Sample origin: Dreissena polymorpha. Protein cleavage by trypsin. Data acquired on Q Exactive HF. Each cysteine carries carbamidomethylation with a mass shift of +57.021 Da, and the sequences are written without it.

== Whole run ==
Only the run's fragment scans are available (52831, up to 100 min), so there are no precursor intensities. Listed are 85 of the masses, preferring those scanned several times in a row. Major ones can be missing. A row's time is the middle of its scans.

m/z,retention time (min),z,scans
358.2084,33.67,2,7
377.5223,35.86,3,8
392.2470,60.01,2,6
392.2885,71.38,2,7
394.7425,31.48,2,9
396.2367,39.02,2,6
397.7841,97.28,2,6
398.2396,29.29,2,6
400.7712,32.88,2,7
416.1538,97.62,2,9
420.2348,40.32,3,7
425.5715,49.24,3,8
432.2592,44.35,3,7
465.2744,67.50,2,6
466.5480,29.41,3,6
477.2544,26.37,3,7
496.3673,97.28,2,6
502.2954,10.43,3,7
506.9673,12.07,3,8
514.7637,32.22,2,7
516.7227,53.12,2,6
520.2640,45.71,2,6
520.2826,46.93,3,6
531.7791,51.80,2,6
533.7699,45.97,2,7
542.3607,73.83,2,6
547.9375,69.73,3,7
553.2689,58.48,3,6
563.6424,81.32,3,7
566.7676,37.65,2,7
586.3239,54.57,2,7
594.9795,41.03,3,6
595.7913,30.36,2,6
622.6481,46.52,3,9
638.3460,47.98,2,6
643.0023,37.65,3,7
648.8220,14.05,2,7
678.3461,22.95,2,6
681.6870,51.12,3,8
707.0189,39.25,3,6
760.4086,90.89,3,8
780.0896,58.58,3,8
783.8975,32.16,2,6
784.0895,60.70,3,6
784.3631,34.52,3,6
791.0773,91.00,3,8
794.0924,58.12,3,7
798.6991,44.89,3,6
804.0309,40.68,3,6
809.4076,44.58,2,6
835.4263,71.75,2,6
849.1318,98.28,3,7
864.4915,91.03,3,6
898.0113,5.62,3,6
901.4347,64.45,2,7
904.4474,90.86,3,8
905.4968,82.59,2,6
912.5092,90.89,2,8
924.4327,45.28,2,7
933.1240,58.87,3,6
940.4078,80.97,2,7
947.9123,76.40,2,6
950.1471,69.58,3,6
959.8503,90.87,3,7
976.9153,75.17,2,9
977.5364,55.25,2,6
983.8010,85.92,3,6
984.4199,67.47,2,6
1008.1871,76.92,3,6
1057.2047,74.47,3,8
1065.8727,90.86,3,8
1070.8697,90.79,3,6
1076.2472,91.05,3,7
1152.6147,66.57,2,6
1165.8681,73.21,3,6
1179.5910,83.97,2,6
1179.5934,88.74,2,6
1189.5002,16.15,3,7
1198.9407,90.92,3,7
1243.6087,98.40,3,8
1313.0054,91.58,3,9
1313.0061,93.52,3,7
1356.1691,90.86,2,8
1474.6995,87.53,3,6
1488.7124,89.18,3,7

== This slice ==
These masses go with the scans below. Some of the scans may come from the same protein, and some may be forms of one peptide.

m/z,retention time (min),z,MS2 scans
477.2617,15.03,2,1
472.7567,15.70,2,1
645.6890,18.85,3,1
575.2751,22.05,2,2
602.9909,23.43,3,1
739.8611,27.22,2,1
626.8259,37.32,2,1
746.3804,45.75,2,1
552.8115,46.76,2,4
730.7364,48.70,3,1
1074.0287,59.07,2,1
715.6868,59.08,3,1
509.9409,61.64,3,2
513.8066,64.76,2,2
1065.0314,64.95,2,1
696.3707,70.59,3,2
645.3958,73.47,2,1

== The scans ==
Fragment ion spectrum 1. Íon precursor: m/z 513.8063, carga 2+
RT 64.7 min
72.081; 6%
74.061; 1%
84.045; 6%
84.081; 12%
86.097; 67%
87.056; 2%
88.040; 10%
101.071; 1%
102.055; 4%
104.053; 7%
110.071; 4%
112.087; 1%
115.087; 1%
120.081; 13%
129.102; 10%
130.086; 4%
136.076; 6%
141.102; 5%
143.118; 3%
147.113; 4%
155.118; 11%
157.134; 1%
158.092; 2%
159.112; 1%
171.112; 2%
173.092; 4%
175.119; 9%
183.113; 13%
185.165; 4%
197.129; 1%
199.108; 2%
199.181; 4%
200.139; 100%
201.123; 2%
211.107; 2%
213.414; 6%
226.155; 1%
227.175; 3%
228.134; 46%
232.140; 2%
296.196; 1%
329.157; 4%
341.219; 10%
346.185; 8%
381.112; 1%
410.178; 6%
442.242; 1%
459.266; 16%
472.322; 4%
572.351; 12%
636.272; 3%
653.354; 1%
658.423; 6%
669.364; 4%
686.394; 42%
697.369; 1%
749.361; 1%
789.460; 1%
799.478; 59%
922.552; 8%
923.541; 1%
Top hit: unidentified

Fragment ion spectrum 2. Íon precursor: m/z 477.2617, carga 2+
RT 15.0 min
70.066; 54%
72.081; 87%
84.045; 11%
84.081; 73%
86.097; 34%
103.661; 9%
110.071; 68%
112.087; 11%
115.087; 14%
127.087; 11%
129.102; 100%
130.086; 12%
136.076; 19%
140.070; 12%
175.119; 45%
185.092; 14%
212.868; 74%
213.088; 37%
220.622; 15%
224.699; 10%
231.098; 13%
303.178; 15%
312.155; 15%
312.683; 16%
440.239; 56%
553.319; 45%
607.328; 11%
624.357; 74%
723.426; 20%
Top hit: ETVALHQR - 99%
Peak labels:
imm V	72.08
imm E-H2O	84.05
imm L/I	86.10
imm H	110.07
imm R-NH3	112.09
y1	175.12
b2-H2O	213.09
b2	231.10
y2	303.18
b3-H2O	312.16
y5++	312.68
y3	440.24
y4	553.32
y5-NH3	607.33
y5	624.36
y6	723.43

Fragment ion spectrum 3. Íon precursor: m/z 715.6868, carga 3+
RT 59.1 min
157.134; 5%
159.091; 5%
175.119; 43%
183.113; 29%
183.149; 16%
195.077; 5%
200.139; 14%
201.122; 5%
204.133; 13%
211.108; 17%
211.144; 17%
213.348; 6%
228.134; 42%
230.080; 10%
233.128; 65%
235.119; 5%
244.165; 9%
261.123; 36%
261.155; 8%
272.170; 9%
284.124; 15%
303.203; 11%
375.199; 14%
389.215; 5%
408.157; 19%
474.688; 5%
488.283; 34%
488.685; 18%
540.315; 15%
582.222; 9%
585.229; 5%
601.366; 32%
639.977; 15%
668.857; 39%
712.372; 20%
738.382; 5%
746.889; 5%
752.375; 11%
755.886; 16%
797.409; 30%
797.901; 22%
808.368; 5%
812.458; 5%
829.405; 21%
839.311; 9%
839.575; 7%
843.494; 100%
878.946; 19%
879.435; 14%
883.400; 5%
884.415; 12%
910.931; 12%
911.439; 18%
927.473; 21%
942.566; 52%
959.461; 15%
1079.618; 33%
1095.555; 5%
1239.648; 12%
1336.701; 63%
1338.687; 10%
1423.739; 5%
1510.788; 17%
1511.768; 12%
Top hit: INPYM[+15.9949]SSPCHVEIILAER - 99%
Peak labels:
y1	175.12
a2	200.14
b2-NH3	211.11
b2	228.13
int. PY-CO	233.13
int. PY	261.12
y3	375.20
int. PYM[+15.9949]	408.16
y4	488.28
y9++	540.32
int. PYM[+15.9949]SS	582.22
y5	601.37
y16+++	639.98
y11++	668.86
y12++	712.37
y13-H2O++	746.89
y13++	755.89
y7	843.49
y15++	910.93
y15++ isotope	911.44
y8	942.57
y16++	959.46
y9	1079.62
y10	1239.65
y11	1336.70
y12	1423.74
y13	1510.79

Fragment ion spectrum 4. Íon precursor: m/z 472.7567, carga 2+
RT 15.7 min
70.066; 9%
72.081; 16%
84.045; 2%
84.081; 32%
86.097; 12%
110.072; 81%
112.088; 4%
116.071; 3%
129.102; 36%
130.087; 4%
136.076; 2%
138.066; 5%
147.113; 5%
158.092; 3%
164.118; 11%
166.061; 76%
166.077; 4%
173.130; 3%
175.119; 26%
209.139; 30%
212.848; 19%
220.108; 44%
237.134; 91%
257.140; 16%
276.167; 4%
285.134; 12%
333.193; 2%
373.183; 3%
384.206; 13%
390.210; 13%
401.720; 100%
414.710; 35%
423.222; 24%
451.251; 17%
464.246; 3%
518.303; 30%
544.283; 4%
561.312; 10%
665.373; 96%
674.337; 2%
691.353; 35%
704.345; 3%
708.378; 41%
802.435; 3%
Top hit: VHFK[+43.0058]NTR - 90%
Peak labels:
imm V	72.08
imm H	110.07
imm R-NH3	112.09
y1-NH3	158.09
y1	175.12
a2	209.14
b2	237.13
int. HF-CO	257.14
y2	276.17
int. HF	285.13
y3-NH3	373.18
b3	384.21
y3	390.21
y6-NH3++	414.71
y6++	423.22
parent-NH3++	464.25
y4-NH3	544.28
y4	561.31
y5-NH3	691.35
y5	708.38

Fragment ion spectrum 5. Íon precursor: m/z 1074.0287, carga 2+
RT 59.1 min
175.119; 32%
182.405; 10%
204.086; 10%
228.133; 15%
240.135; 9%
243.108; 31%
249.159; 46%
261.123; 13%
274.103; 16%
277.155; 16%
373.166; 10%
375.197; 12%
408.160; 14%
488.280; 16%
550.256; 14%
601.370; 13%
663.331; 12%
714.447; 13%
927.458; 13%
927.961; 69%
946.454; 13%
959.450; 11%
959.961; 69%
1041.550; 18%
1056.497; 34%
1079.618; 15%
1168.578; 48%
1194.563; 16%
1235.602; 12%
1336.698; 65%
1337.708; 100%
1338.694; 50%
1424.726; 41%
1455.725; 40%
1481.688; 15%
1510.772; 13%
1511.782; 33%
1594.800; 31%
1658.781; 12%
Top hit: INPYM[+15.9949]SSPCHVEIILAER selected as M+2 - 98%
Peak labels:
y1	175.12
b2	228.13
y3	375.20
int. PYM[+15.9949]	408.16
y4	488.28
y5	601.37
y6	714.45
y16-CH4SO++	927.46
y16-CH4SO++ isotope	927.96
y16++	959.45
y9	1079.62
y11	1336.70
y11 isotope	1337.71
y13	1510.77
y13 isotope	1511.78

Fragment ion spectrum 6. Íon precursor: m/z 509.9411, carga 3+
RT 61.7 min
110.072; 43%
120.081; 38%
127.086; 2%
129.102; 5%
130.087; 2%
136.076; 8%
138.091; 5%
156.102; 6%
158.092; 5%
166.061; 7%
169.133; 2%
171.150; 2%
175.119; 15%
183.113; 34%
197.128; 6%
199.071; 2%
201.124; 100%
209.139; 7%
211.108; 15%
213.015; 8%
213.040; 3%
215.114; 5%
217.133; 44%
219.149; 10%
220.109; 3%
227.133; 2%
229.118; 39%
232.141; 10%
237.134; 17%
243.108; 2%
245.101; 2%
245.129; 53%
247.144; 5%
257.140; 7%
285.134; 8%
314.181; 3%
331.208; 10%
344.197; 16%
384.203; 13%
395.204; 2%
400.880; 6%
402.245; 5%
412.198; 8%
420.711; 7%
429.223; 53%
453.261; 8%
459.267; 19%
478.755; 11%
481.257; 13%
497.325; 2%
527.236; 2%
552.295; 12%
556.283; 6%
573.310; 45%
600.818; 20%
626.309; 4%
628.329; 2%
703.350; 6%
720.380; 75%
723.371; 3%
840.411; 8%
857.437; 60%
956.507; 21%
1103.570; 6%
Top hit: EVVPFVHFNGAVGR - 99%
Peak labels:
imm H	110.07
imm F	120.08
y1-NH3	158.09
int. VP-CO	169.13
y1	175.12
int. VP	197.13
a2	201.12
int. VH-CO	209.14
b2-H2O	211.11
y2-NH3	215.11
int. PF-CO	217.13
int. FV-CO	219.15
b2	229.12
y2	232.14
int. VH	237.13
int. NGA	243.11
int. PF	245.13
int. FV	247.14
int. HF-CO	257.14
int. HF	285.13
y3-NH3	314.18
y3	331.21
int. VPF	344.20
int. FVH	384.20
y11+++	400.88
y4	402.25
y8-NH3++	420.71
y8++	429.22
y5	459.27
y9++	478.76
int. PFVH	481.26
y10++	552.30
y6-NH3	556.28
y6	573.31
y11++	600.82
int. PFVHF	628.33
y7-NH3	703.35
y7	720.38
y8-NH3	840.41
y8	857.44
y9	956.51
y10	1103.57

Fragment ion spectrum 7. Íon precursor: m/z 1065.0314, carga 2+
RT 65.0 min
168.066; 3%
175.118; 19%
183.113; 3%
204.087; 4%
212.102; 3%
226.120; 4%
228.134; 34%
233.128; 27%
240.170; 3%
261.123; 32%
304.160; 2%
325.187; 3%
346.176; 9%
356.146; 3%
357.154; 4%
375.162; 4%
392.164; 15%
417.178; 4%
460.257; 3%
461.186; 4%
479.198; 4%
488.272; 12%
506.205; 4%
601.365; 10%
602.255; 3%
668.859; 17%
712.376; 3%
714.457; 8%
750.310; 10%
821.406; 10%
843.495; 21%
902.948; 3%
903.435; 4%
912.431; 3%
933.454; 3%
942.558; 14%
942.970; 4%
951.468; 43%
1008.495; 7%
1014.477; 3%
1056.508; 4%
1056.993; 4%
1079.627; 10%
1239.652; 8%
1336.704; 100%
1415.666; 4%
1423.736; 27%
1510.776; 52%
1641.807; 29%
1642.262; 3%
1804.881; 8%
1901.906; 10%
Against scan 3, the neutral mass is about 15.99 Da lighter. The peaks in common include that scan's y8, y9, y10, y11, y11++, y12, y12++ and y13. Shifted by that mass, divided by the ion's charge: that scan's y15++ to 902.95, y16++ to 951.47.
Top hit: INPYMSSPCHVEIILAER - 99%
Peak labels:
y1	175.12
int. NP	212.10
b2	228.13
int. PY-CO	233.13
int. PY	261.12
y2	304.16
b3	325.19
int. PYM	392.16
int. PYMS	479.20
int. NPYM	506.21
y5	601.37
b5-NH3	602.26
y11++	668.86
y12++	712.38
y6	714.46
b14++	821.41
y7	843.50
y15++	902.95
y8	942.56
y16-NH3++	942.97
y16++	951.47
y17++	1008.50
parent-NH3++	1056.51
y9	1079.63
y10	1239.65
y11	1336.70
y12	1423.74
y13	1510.78
b14	1641.81
y15	1804.88
y16	1901.91

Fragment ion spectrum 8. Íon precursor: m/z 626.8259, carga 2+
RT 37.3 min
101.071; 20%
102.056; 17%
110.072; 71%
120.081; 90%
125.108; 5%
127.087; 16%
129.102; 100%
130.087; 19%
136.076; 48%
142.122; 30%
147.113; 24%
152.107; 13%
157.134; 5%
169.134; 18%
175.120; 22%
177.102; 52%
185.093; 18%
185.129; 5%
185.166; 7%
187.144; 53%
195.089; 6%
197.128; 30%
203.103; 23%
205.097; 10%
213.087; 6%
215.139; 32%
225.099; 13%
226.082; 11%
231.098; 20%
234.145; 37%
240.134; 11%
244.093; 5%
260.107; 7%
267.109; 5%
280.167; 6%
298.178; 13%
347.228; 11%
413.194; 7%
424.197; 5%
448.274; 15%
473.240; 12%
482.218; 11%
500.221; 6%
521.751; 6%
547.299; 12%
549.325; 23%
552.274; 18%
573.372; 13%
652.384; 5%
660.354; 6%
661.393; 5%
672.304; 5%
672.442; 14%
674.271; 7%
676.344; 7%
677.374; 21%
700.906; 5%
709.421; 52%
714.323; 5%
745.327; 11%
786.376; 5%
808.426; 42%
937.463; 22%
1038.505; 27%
Top hit: LTTEMQTTISK - 99%
Peak labels:
imm Q	101.07
imm E	102.06
y1-H2O	129.10
y1-NH3	130.09
y1	147.11
a2	187.14
b2-H2O	197.13
b2	215.14
y2	234.15
b3-H2O	298.18
y3	347.23
y4	448.27
y5	549.33
y6-NH3	660.35
y6	677.37
y7	808.43
y8	937.46
y9	1038.51

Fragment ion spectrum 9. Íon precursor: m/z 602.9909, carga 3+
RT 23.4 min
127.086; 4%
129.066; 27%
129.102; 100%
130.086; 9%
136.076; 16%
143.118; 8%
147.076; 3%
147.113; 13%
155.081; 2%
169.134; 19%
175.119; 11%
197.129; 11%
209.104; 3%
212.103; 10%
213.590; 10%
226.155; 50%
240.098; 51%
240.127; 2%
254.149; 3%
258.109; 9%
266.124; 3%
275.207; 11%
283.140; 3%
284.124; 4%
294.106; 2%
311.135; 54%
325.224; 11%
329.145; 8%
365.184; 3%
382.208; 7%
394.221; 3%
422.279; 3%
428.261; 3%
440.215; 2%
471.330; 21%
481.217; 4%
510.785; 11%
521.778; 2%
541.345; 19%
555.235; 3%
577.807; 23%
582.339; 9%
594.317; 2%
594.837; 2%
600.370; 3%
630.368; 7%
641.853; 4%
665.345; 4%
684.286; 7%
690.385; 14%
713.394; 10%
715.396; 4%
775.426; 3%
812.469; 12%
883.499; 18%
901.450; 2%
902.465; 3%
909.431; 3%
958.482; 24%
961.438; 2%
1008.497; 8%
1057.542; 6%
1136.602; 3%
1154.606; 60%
Top hit: EQAVPKPVGGEDEPVKK - 99%
Peak labels:
y1-H2O	129.10
y1-NH3	130.09
y1	147.11
int. VP-CO	169.13
int. VP	197.13
int. PK	226.16
b2-H2O	240.10
int. PVG	254.15
b2	258.11
y2	275.21
b3-H2O	311.14
int. VPK	325.22
b3	329.15
int. VPKP	422.28
int. PVGGE	440.22
y4	471.33
y11++	577.81
y5	600.37
y12++	641.85
y13++	690.39
y6	715.40
y15++	775.43
y8	901.45
y9	958.48
y10	1057.54
y11-H2O	1136.60
y11	1154.61

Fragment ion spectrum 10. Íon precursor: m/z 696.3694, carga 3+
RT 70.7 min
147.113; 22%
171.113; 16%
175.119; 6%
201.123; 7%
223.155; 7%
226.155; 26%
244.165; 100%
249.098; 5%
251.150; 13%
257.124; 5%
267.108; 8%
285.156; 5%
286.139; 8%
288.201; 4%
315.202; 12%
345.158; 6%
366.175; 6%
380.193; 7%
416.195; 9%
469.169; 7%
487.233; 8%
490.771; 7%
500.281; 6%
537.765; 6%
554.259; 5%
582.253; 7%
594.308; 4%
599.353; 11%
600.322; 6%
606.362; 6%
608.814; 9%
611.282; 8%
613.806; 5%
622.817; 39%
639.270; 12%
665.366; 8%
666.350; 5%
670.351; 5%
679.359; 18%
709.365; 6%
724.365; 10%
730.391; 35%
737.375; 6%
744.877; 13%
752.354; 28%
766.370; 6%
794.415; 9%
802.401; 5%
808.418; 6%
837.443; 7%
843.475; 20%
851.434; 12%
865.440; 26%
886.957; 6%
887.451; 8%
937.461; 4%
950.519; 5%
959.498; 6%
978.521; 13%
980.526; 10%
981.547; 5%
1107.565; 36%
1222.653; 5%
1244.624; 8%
Top hit: GLDTDHLIIEHIMVNAAPK - 99%
Peak labels:
y1	147.11
b2	171.11
int. HL-CO	223.16
y2-H2O	226.16
y2	244.17
int. EH-H2O	249.10
int. HL	251.15
int. NAA	257.12
int. EH	267.11
int. VNA	285.16
b3	286.14
y3	315.20
int. MVN	345.16
int. DHL	366.18
int. IEH	380.19
int. MVNA	416.20
int. DTDH	469.17
y9++	490.77
y5	500.28
y6	599.35
a6	611.28
b11-H2O++	613.81
b11++	622.82
b6	639.27
b12-H2O++	670.35
b12++	679.36
a7	724.37
y7	730.39
b13++	744.88
b7	752.35
b14++	794.42
a8	837.44
y8	843.48
b15++	851.43
b8	865.44
b16++	886.96
b9	978.52
y9	980.53
b10	1107.57
y11	1222.65
b11	1244.62

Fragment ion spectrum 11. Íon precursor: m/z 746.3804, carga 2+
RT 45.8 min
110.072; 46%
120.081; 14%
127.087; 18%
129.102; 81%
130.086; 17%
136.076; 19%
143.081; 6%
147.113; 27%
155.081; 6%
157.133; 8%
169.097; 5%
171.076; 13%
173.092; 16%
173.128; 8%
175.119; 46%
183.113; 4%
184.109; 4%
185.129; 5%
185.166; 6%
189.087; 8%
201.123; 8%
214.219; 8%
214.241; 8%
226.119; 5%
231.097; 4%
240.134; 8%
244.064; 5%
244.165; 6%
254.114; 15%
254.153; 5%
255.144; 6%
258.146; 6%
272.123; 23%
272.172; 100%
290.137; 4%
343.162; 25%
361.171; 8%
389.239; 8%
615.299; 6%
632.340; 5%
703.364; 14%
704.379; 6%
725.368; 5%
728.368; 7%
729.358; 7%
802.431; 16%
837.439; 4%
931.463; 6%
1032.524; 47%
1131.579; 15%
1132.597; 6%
Top hit: TSTAVTEVNAELEK - 99%
Peak labels:
y1-H2O	129.10
y1-NH3	130.09
y1	147.11
b2-H2O	171.08
b2	189.09
y2-H2O	258.15
b3-H2O	272.12
b3	290.14
b4-H2O	343.16
b4	361.17
y3	389.24
y6	703.36
y7	802.43
y8	931.46
y9	1032.52
y10	1131.58

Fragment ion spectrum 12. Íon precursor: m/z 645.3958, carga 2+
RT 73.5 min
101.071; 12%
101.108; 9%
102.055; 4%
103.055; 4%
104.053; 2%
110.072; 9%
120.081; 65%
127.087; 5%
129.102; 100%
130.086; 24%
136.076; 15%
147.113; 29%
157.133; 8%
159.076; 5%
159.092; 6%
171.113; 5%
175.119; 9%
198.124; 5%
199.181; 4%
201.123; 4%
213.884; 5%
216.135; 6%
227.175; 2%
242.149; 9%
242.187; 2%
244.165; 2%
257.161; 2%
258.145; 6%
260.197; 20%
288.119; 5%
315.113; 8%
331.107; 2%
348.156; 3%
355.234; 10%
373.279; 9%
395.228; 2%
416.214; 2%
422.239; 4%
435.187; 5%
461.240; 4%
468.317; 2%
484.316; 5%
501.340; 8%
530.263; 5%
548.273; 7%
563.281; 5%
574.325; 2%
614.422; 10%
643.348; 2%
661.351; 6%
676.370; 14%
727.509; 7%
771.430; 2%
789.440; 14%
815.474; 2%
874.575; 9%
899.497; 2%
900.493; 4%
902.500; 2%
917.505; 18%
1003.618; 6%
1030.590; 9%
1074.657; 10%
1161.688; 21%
Top hit: KSAEFLLQLLK - 99%
Peak labels:
imm Q	101.07
a1	101.11
imm E	102.06
imm F	120.08
y1-H2O	129.10
y1-NH3	130.09
y1	147.11
int. SA	159.08
b2-H2O	198.12
int. LL-CO	199.18
b2	216.14
int. LL	227.18
int. LQ	242.15
y2-H2O	242.19
y2	260.20
int. SAE	288.12
int. AEF	348.16
int. LLQ	355.23
y3	373.28
b7++	395.23
b4	416.21
int. SAEF	435.19
int. AEFL	461.24
int. LLQL	468.32
y4-NH3	484.32
y4	501.34
b5	563.28
y5	614.42
b6	676.37
y6	727.51
b7-H2O	771.43
b7	789.44
y7	874.58
b8-H2O	899.50
b8-NH3	900.49
b8	917.51
y8	1003.62
b9	1030.59
y9	1074.66
y10	1161.69

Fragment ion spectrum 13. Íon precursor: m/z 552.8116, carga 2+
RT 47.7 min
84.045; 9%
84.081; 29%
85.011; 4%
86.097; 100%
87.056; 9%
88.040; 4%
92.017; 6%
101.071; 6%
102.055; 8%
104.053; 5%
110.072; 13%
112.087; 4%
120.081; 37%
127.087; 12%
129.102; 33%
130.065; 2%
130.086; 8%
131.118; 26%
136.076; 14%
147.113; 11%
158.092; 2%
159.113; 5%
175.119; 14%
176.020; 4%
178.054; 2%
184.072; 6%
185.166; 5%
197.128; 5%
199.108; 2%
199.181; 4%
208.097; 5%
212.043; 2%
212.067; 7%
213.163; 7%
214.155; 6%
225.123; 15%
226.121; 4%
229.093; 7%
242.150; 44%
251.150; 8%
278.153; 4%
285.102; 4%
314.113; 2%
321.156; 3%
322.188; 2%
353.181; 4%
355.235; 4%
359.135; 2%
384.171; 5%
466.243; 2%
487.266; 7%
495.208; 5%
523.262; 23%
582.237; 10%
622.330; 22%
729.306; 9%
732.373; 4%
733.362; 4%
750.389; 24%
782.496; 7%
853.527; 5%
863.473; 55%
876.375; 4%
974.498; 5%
Top hit: LQLQVGQYR - 99%
Peak labels:
imm Q-NH3	84.05
imm L/I	86.10
imm Q	101.07
imm R-NH3	112.09
imm Y	136.08
y1-NH3	158.09
y1	175.12
a2	214.16
b2-NH3	225.12
b2	242.15
y2-NH3	321.16
b3	355.24
y3	466.24
y4	523.26
y5	622.33
y6-NH3	733.36
y6	750.39
y7	863.47
y8-NH3	974.50

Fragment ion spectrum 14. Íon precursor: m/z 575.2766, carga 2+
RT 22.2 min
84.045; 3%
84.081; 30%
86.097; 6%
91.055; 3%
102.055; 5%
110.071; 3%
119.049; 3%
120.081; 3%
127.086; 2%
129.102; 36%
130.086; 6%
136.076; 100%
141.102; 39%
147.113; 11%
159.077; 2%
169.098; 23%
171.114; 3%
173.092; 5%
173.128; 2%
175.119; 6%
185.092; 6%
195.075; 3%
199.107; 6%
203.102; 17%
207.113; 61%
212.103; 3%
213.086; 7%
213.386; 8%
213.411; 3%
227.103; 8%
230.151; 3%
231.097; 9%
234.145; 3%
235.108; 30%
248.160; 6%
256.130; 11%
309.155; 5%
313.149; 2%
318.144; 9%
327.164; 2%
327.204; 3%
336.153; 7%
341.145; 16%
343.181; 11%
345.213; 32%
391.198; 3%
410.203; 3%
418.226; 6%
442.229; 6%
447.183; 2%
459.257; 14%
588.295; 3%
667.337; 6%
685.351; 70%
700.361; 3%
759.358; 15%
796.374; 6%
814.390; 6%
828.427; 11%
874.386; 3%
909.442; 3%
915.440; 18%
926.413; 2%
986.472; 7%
Top hit: YATEPENPTK - 99%
Peak labels:
imm E-H2O	84.05
imm K-NH3	84.08
imm E	102.06
y1-H2O	129.10
y1-NH3	130.09
imm Y	136.08
y1	147.11
int. PT-CO	171.11
int. AT	173.09
int. PT	199.11
int. TE-CO	203.10
a2	207.11
int. NP	212.10
int. TE-H2O	213.09
int. EP	227.10
y2-H2O	230.15
int. TE	231.10
b2	235.11
y2	248.16
int. NPT	313.15
b3-H2O	318.14
y3-H2O	327.20
b3	336.15
int. PEN	341.15
y6++	343.18
y3	345.21
y4-NH3	442.23
b4-H2O	447.18
y4	459.26
y5	588.30
y6-H2O	667.34
y6	685.35
y7-H2O	796.37
y7	814.39
y8	915.44
y9	986.47

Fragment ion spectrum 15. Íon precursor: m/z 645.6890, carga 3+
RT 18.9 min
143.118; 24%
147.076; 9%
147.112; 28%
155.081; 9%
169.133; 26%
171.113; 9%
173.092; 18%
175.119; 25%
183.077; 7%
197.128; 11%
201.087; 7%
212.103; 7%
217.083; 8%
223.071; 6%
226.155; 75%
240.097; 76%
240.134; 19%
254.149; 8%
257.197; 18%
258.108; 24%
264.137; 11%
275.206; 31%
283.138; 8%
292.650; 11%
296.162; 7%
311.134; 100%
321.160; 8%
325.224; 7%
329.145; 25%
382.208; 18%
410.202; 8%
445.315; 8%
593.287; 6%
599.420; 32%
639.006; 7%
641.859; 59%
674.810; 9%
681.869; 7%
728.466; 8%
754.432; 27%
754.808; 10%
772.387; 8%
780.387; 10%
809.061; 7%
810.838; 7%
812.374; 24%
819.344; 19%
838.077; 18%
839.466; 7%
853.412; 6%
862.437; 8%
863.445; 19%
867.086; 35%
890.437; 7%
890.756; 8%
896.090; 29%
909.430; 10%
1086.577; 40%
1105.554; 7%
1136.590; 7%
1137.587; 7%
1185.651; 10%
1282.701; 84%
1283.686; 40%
Compared with scan 9, the neutral mass is about 128.09 Da heavier. The peaks in common include scan 9's b2, b3, y1 and y2. Moved by the same mass: that scan's y4 to 599.42 (y5 here), y5 to 728.47 (y6 here), y9 to 1086.58 (y10 here), y10 to 1185.65 (y11 here), y11 to 1282.70 (y12 here).
Top hit: EQAVPKPVGGEDEPVKKK - 99%
Peak labels:
int. AV-CO	143.12
y1	147.11
int. VP-CO	169.13
int. AV	171.11
int. VP	197.13
int. PK	226.16
b2-H2O	240.10
int. PVG	254.15
y2-H2O	257.20
b2	258.11
y2	275.21
b3-H2O	311.13
int. VPK	325.22
b3	329.15
b4-H2O	410.20
y5	599.42
y12++	641.86
y6	728.47
y14++	754.43
y16++	839.47
y10	1086.58
y11	1185.65
y12	1282.70

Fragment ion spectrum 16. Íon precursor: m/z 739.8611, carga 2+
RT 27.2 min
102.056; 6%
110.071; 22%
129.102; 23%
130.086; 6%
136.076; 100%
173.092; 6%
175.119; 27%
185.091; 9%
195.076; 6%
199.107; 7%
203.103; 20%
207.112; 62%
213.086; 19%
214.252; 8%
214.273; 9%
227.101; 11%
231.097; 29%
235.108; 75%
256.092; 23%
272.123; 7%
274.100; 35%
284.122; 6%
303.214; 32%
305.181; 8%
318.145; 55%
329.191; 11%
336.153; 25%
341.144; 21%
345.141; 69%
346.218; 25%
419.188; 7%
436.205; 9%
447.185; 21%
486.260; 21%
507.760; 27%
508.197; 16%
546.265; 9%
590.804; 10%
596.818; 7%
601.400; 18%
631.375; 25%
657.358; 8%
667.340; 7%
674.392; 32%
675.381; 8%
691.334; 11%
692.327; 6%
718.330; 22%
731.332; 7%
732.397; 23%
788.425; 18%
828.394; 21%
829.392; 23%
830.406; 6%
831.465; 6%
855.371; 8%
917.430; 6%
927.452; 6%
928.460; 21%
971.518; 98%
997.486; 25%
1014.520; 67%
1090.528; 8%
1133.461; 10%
Compared with scan 14, this peptide measures about 329.17 Da heavier. Shared peaks include that scan's b2 and b3. Shifted by that mass, divided by the ion's charge: that scan's y3 to 674.39 (y6 here), y4 to 788.43 (y7 here), y6 to 1014.52 (y9 here), y6++ to 507.76 (y9++ here).
Top hit: YATEPENPTK[+43.0058]SAK - 90%
Peak labels:
imm E	102.06
y1-H2O	129.10
y1-NH3	130.09
imm Y	136.08
a2	207.11
b2	235.11
y3	305.18
b3-H2O	318.15
b3	336.15
int. PEN	341.14
b4-H2O	447.19
y9++	507.76
y6-NH3	657.36
y6	674.39
y7	788.43
y9-NH3	997.49
y9	1014.52

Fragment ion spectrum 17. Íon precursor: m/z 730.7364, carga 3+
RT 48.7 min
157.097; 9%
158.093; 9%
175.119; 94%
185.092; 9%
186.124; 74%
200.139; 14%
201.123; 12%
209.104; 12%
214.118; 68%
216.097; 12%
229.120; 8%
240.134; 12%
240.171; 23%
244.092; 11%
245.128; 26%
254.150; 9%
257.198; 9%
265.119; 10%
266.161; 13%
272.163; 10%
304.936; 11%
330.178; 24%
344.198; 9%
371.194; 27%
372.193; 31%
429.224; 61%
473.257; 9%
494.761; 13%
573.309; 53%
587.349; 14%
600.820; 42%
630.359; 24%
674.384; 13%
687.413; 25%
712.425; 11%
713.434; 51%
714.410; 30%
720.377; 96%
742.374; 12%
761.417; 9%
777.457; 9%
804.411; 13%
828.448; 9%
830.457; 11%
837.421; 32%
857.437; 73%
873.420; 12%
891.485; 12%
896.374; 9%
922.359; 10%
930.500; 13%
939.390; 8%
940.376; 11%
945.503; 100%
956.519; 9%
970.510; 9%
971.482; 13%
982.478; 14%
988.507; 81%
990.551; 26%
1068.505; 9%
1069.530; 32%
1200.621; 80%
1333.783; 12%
Against scan 6, this peptide measures about 662.39 Da heavier. Recurring here: that scan's y1, y6, y7, y8, y8++, y9 and y11++.
Top hit: NVIAHKEVVPFVHFNGAVGR - 90%
Peak labels:
int. VG	157.10
y1-NH3	158.09
y1	175.12
a2	186.12
int. EV-CO	201.12
int. AH	209.10
b2	214.12
int. EV	229.12
int. PF	245.13
int. HK	266.16
int. VPF	344.20
y8++	429.22
y6	573.31
y11++	600.82
y7	720.38
y15++	828.45
y8	857.44
b17++	930.50
y9	956.52
y11	1200.62
b12	1333.78

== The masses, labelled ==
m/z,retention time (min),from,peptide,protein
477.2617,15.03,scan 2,ETVALHQR,Uncharacterized protein (A0A9D4QX75)
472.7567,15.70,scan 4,VHFK[+43.0058]NTR,Large ribosomal subunit protein uL22 (A0A9D4KBY9)
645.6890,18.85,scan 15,EQAVPKPVGGEDEPVKKK,Large ribosomal subunit protein uL22 (A0A9D4KBY9)
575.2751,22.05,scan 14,YATEPENPTK,Large ribosomal subunit protein uL22 (A0A9D4KBY9)
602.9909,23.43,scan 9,EQAVPKPVGGEDEPVKK,Large ribosomal subunit protein uL22 (A0A9D4KBY9)
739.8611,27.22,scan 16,YATEPENPTK[+43.0058]SAK,Large ribosomal subunit protein uL22 (A0A9D4KBY9)
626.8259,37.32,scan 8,LTTEMQTTISK,Uncharacterized protein (A0A9D4QX75)
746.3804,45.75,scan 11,TSTAVTEVNAELEK,Uncharacterized protein (A0A9D4QX75)
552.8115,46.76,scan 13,LQLQVGQYR,Uncharacterized protein (A0A9D4QX75)
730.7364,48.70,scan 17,NVIAHKEVVPFVHFNGAVGR,Large ribosomal subunit protein uL22 (A0A9D4KBY9)
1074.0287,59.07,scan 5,INPYM[+15.9949]SSPCHVEIILAER selected as M+2,Large ribosomal subunit protein uL22 (A0A9D4KBY9)
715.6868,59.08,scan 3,INPYM[+15.9949]SSPCHVEIILAER,Large ribosomal subunit protein uL22 (A0A9D4KBY9)
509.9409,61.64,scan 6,EVVPFVHFNGAVGR,Large ribosomal subunit protein uL22 (A0A9D4KBY9)
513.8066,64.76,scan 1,unlabelled,-
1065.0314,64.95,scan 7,INPYMSSPCHVEIILAER,Large ribosomal subunit protein uL22 (A0A9D4KBY9)
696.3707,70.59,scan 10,GLDTDHLIIEHIMVNAAPK,Large ribosomal subunit protein uL22 (A0A9D4KBY9)
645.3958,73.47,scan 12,KSAEFLLQLLK,Large ribosomal subunit protein uL22 (A0A9D4KBY9)

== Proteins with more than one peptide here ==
- Scans 2, 8, 11 and 13: 4 peptides of Uncharacterized protein (DPMN_088340, A0A9D4QX75). These scans cover residues 292-299, 576-586, 741-749 and 849-862 of its 955 residues.
- Scans 3, 4, 5, 6, 7, 9, 10, 12, 14, 15, 16 and 17: 10 peptides of Large ribosomal subunit protein uL22 (DPMN_110398, A0A9D4KBY9). These scans cover residues 4-16, 24-30, 50-69, 86-96, 106-124 and 136-171 of its 186 residues.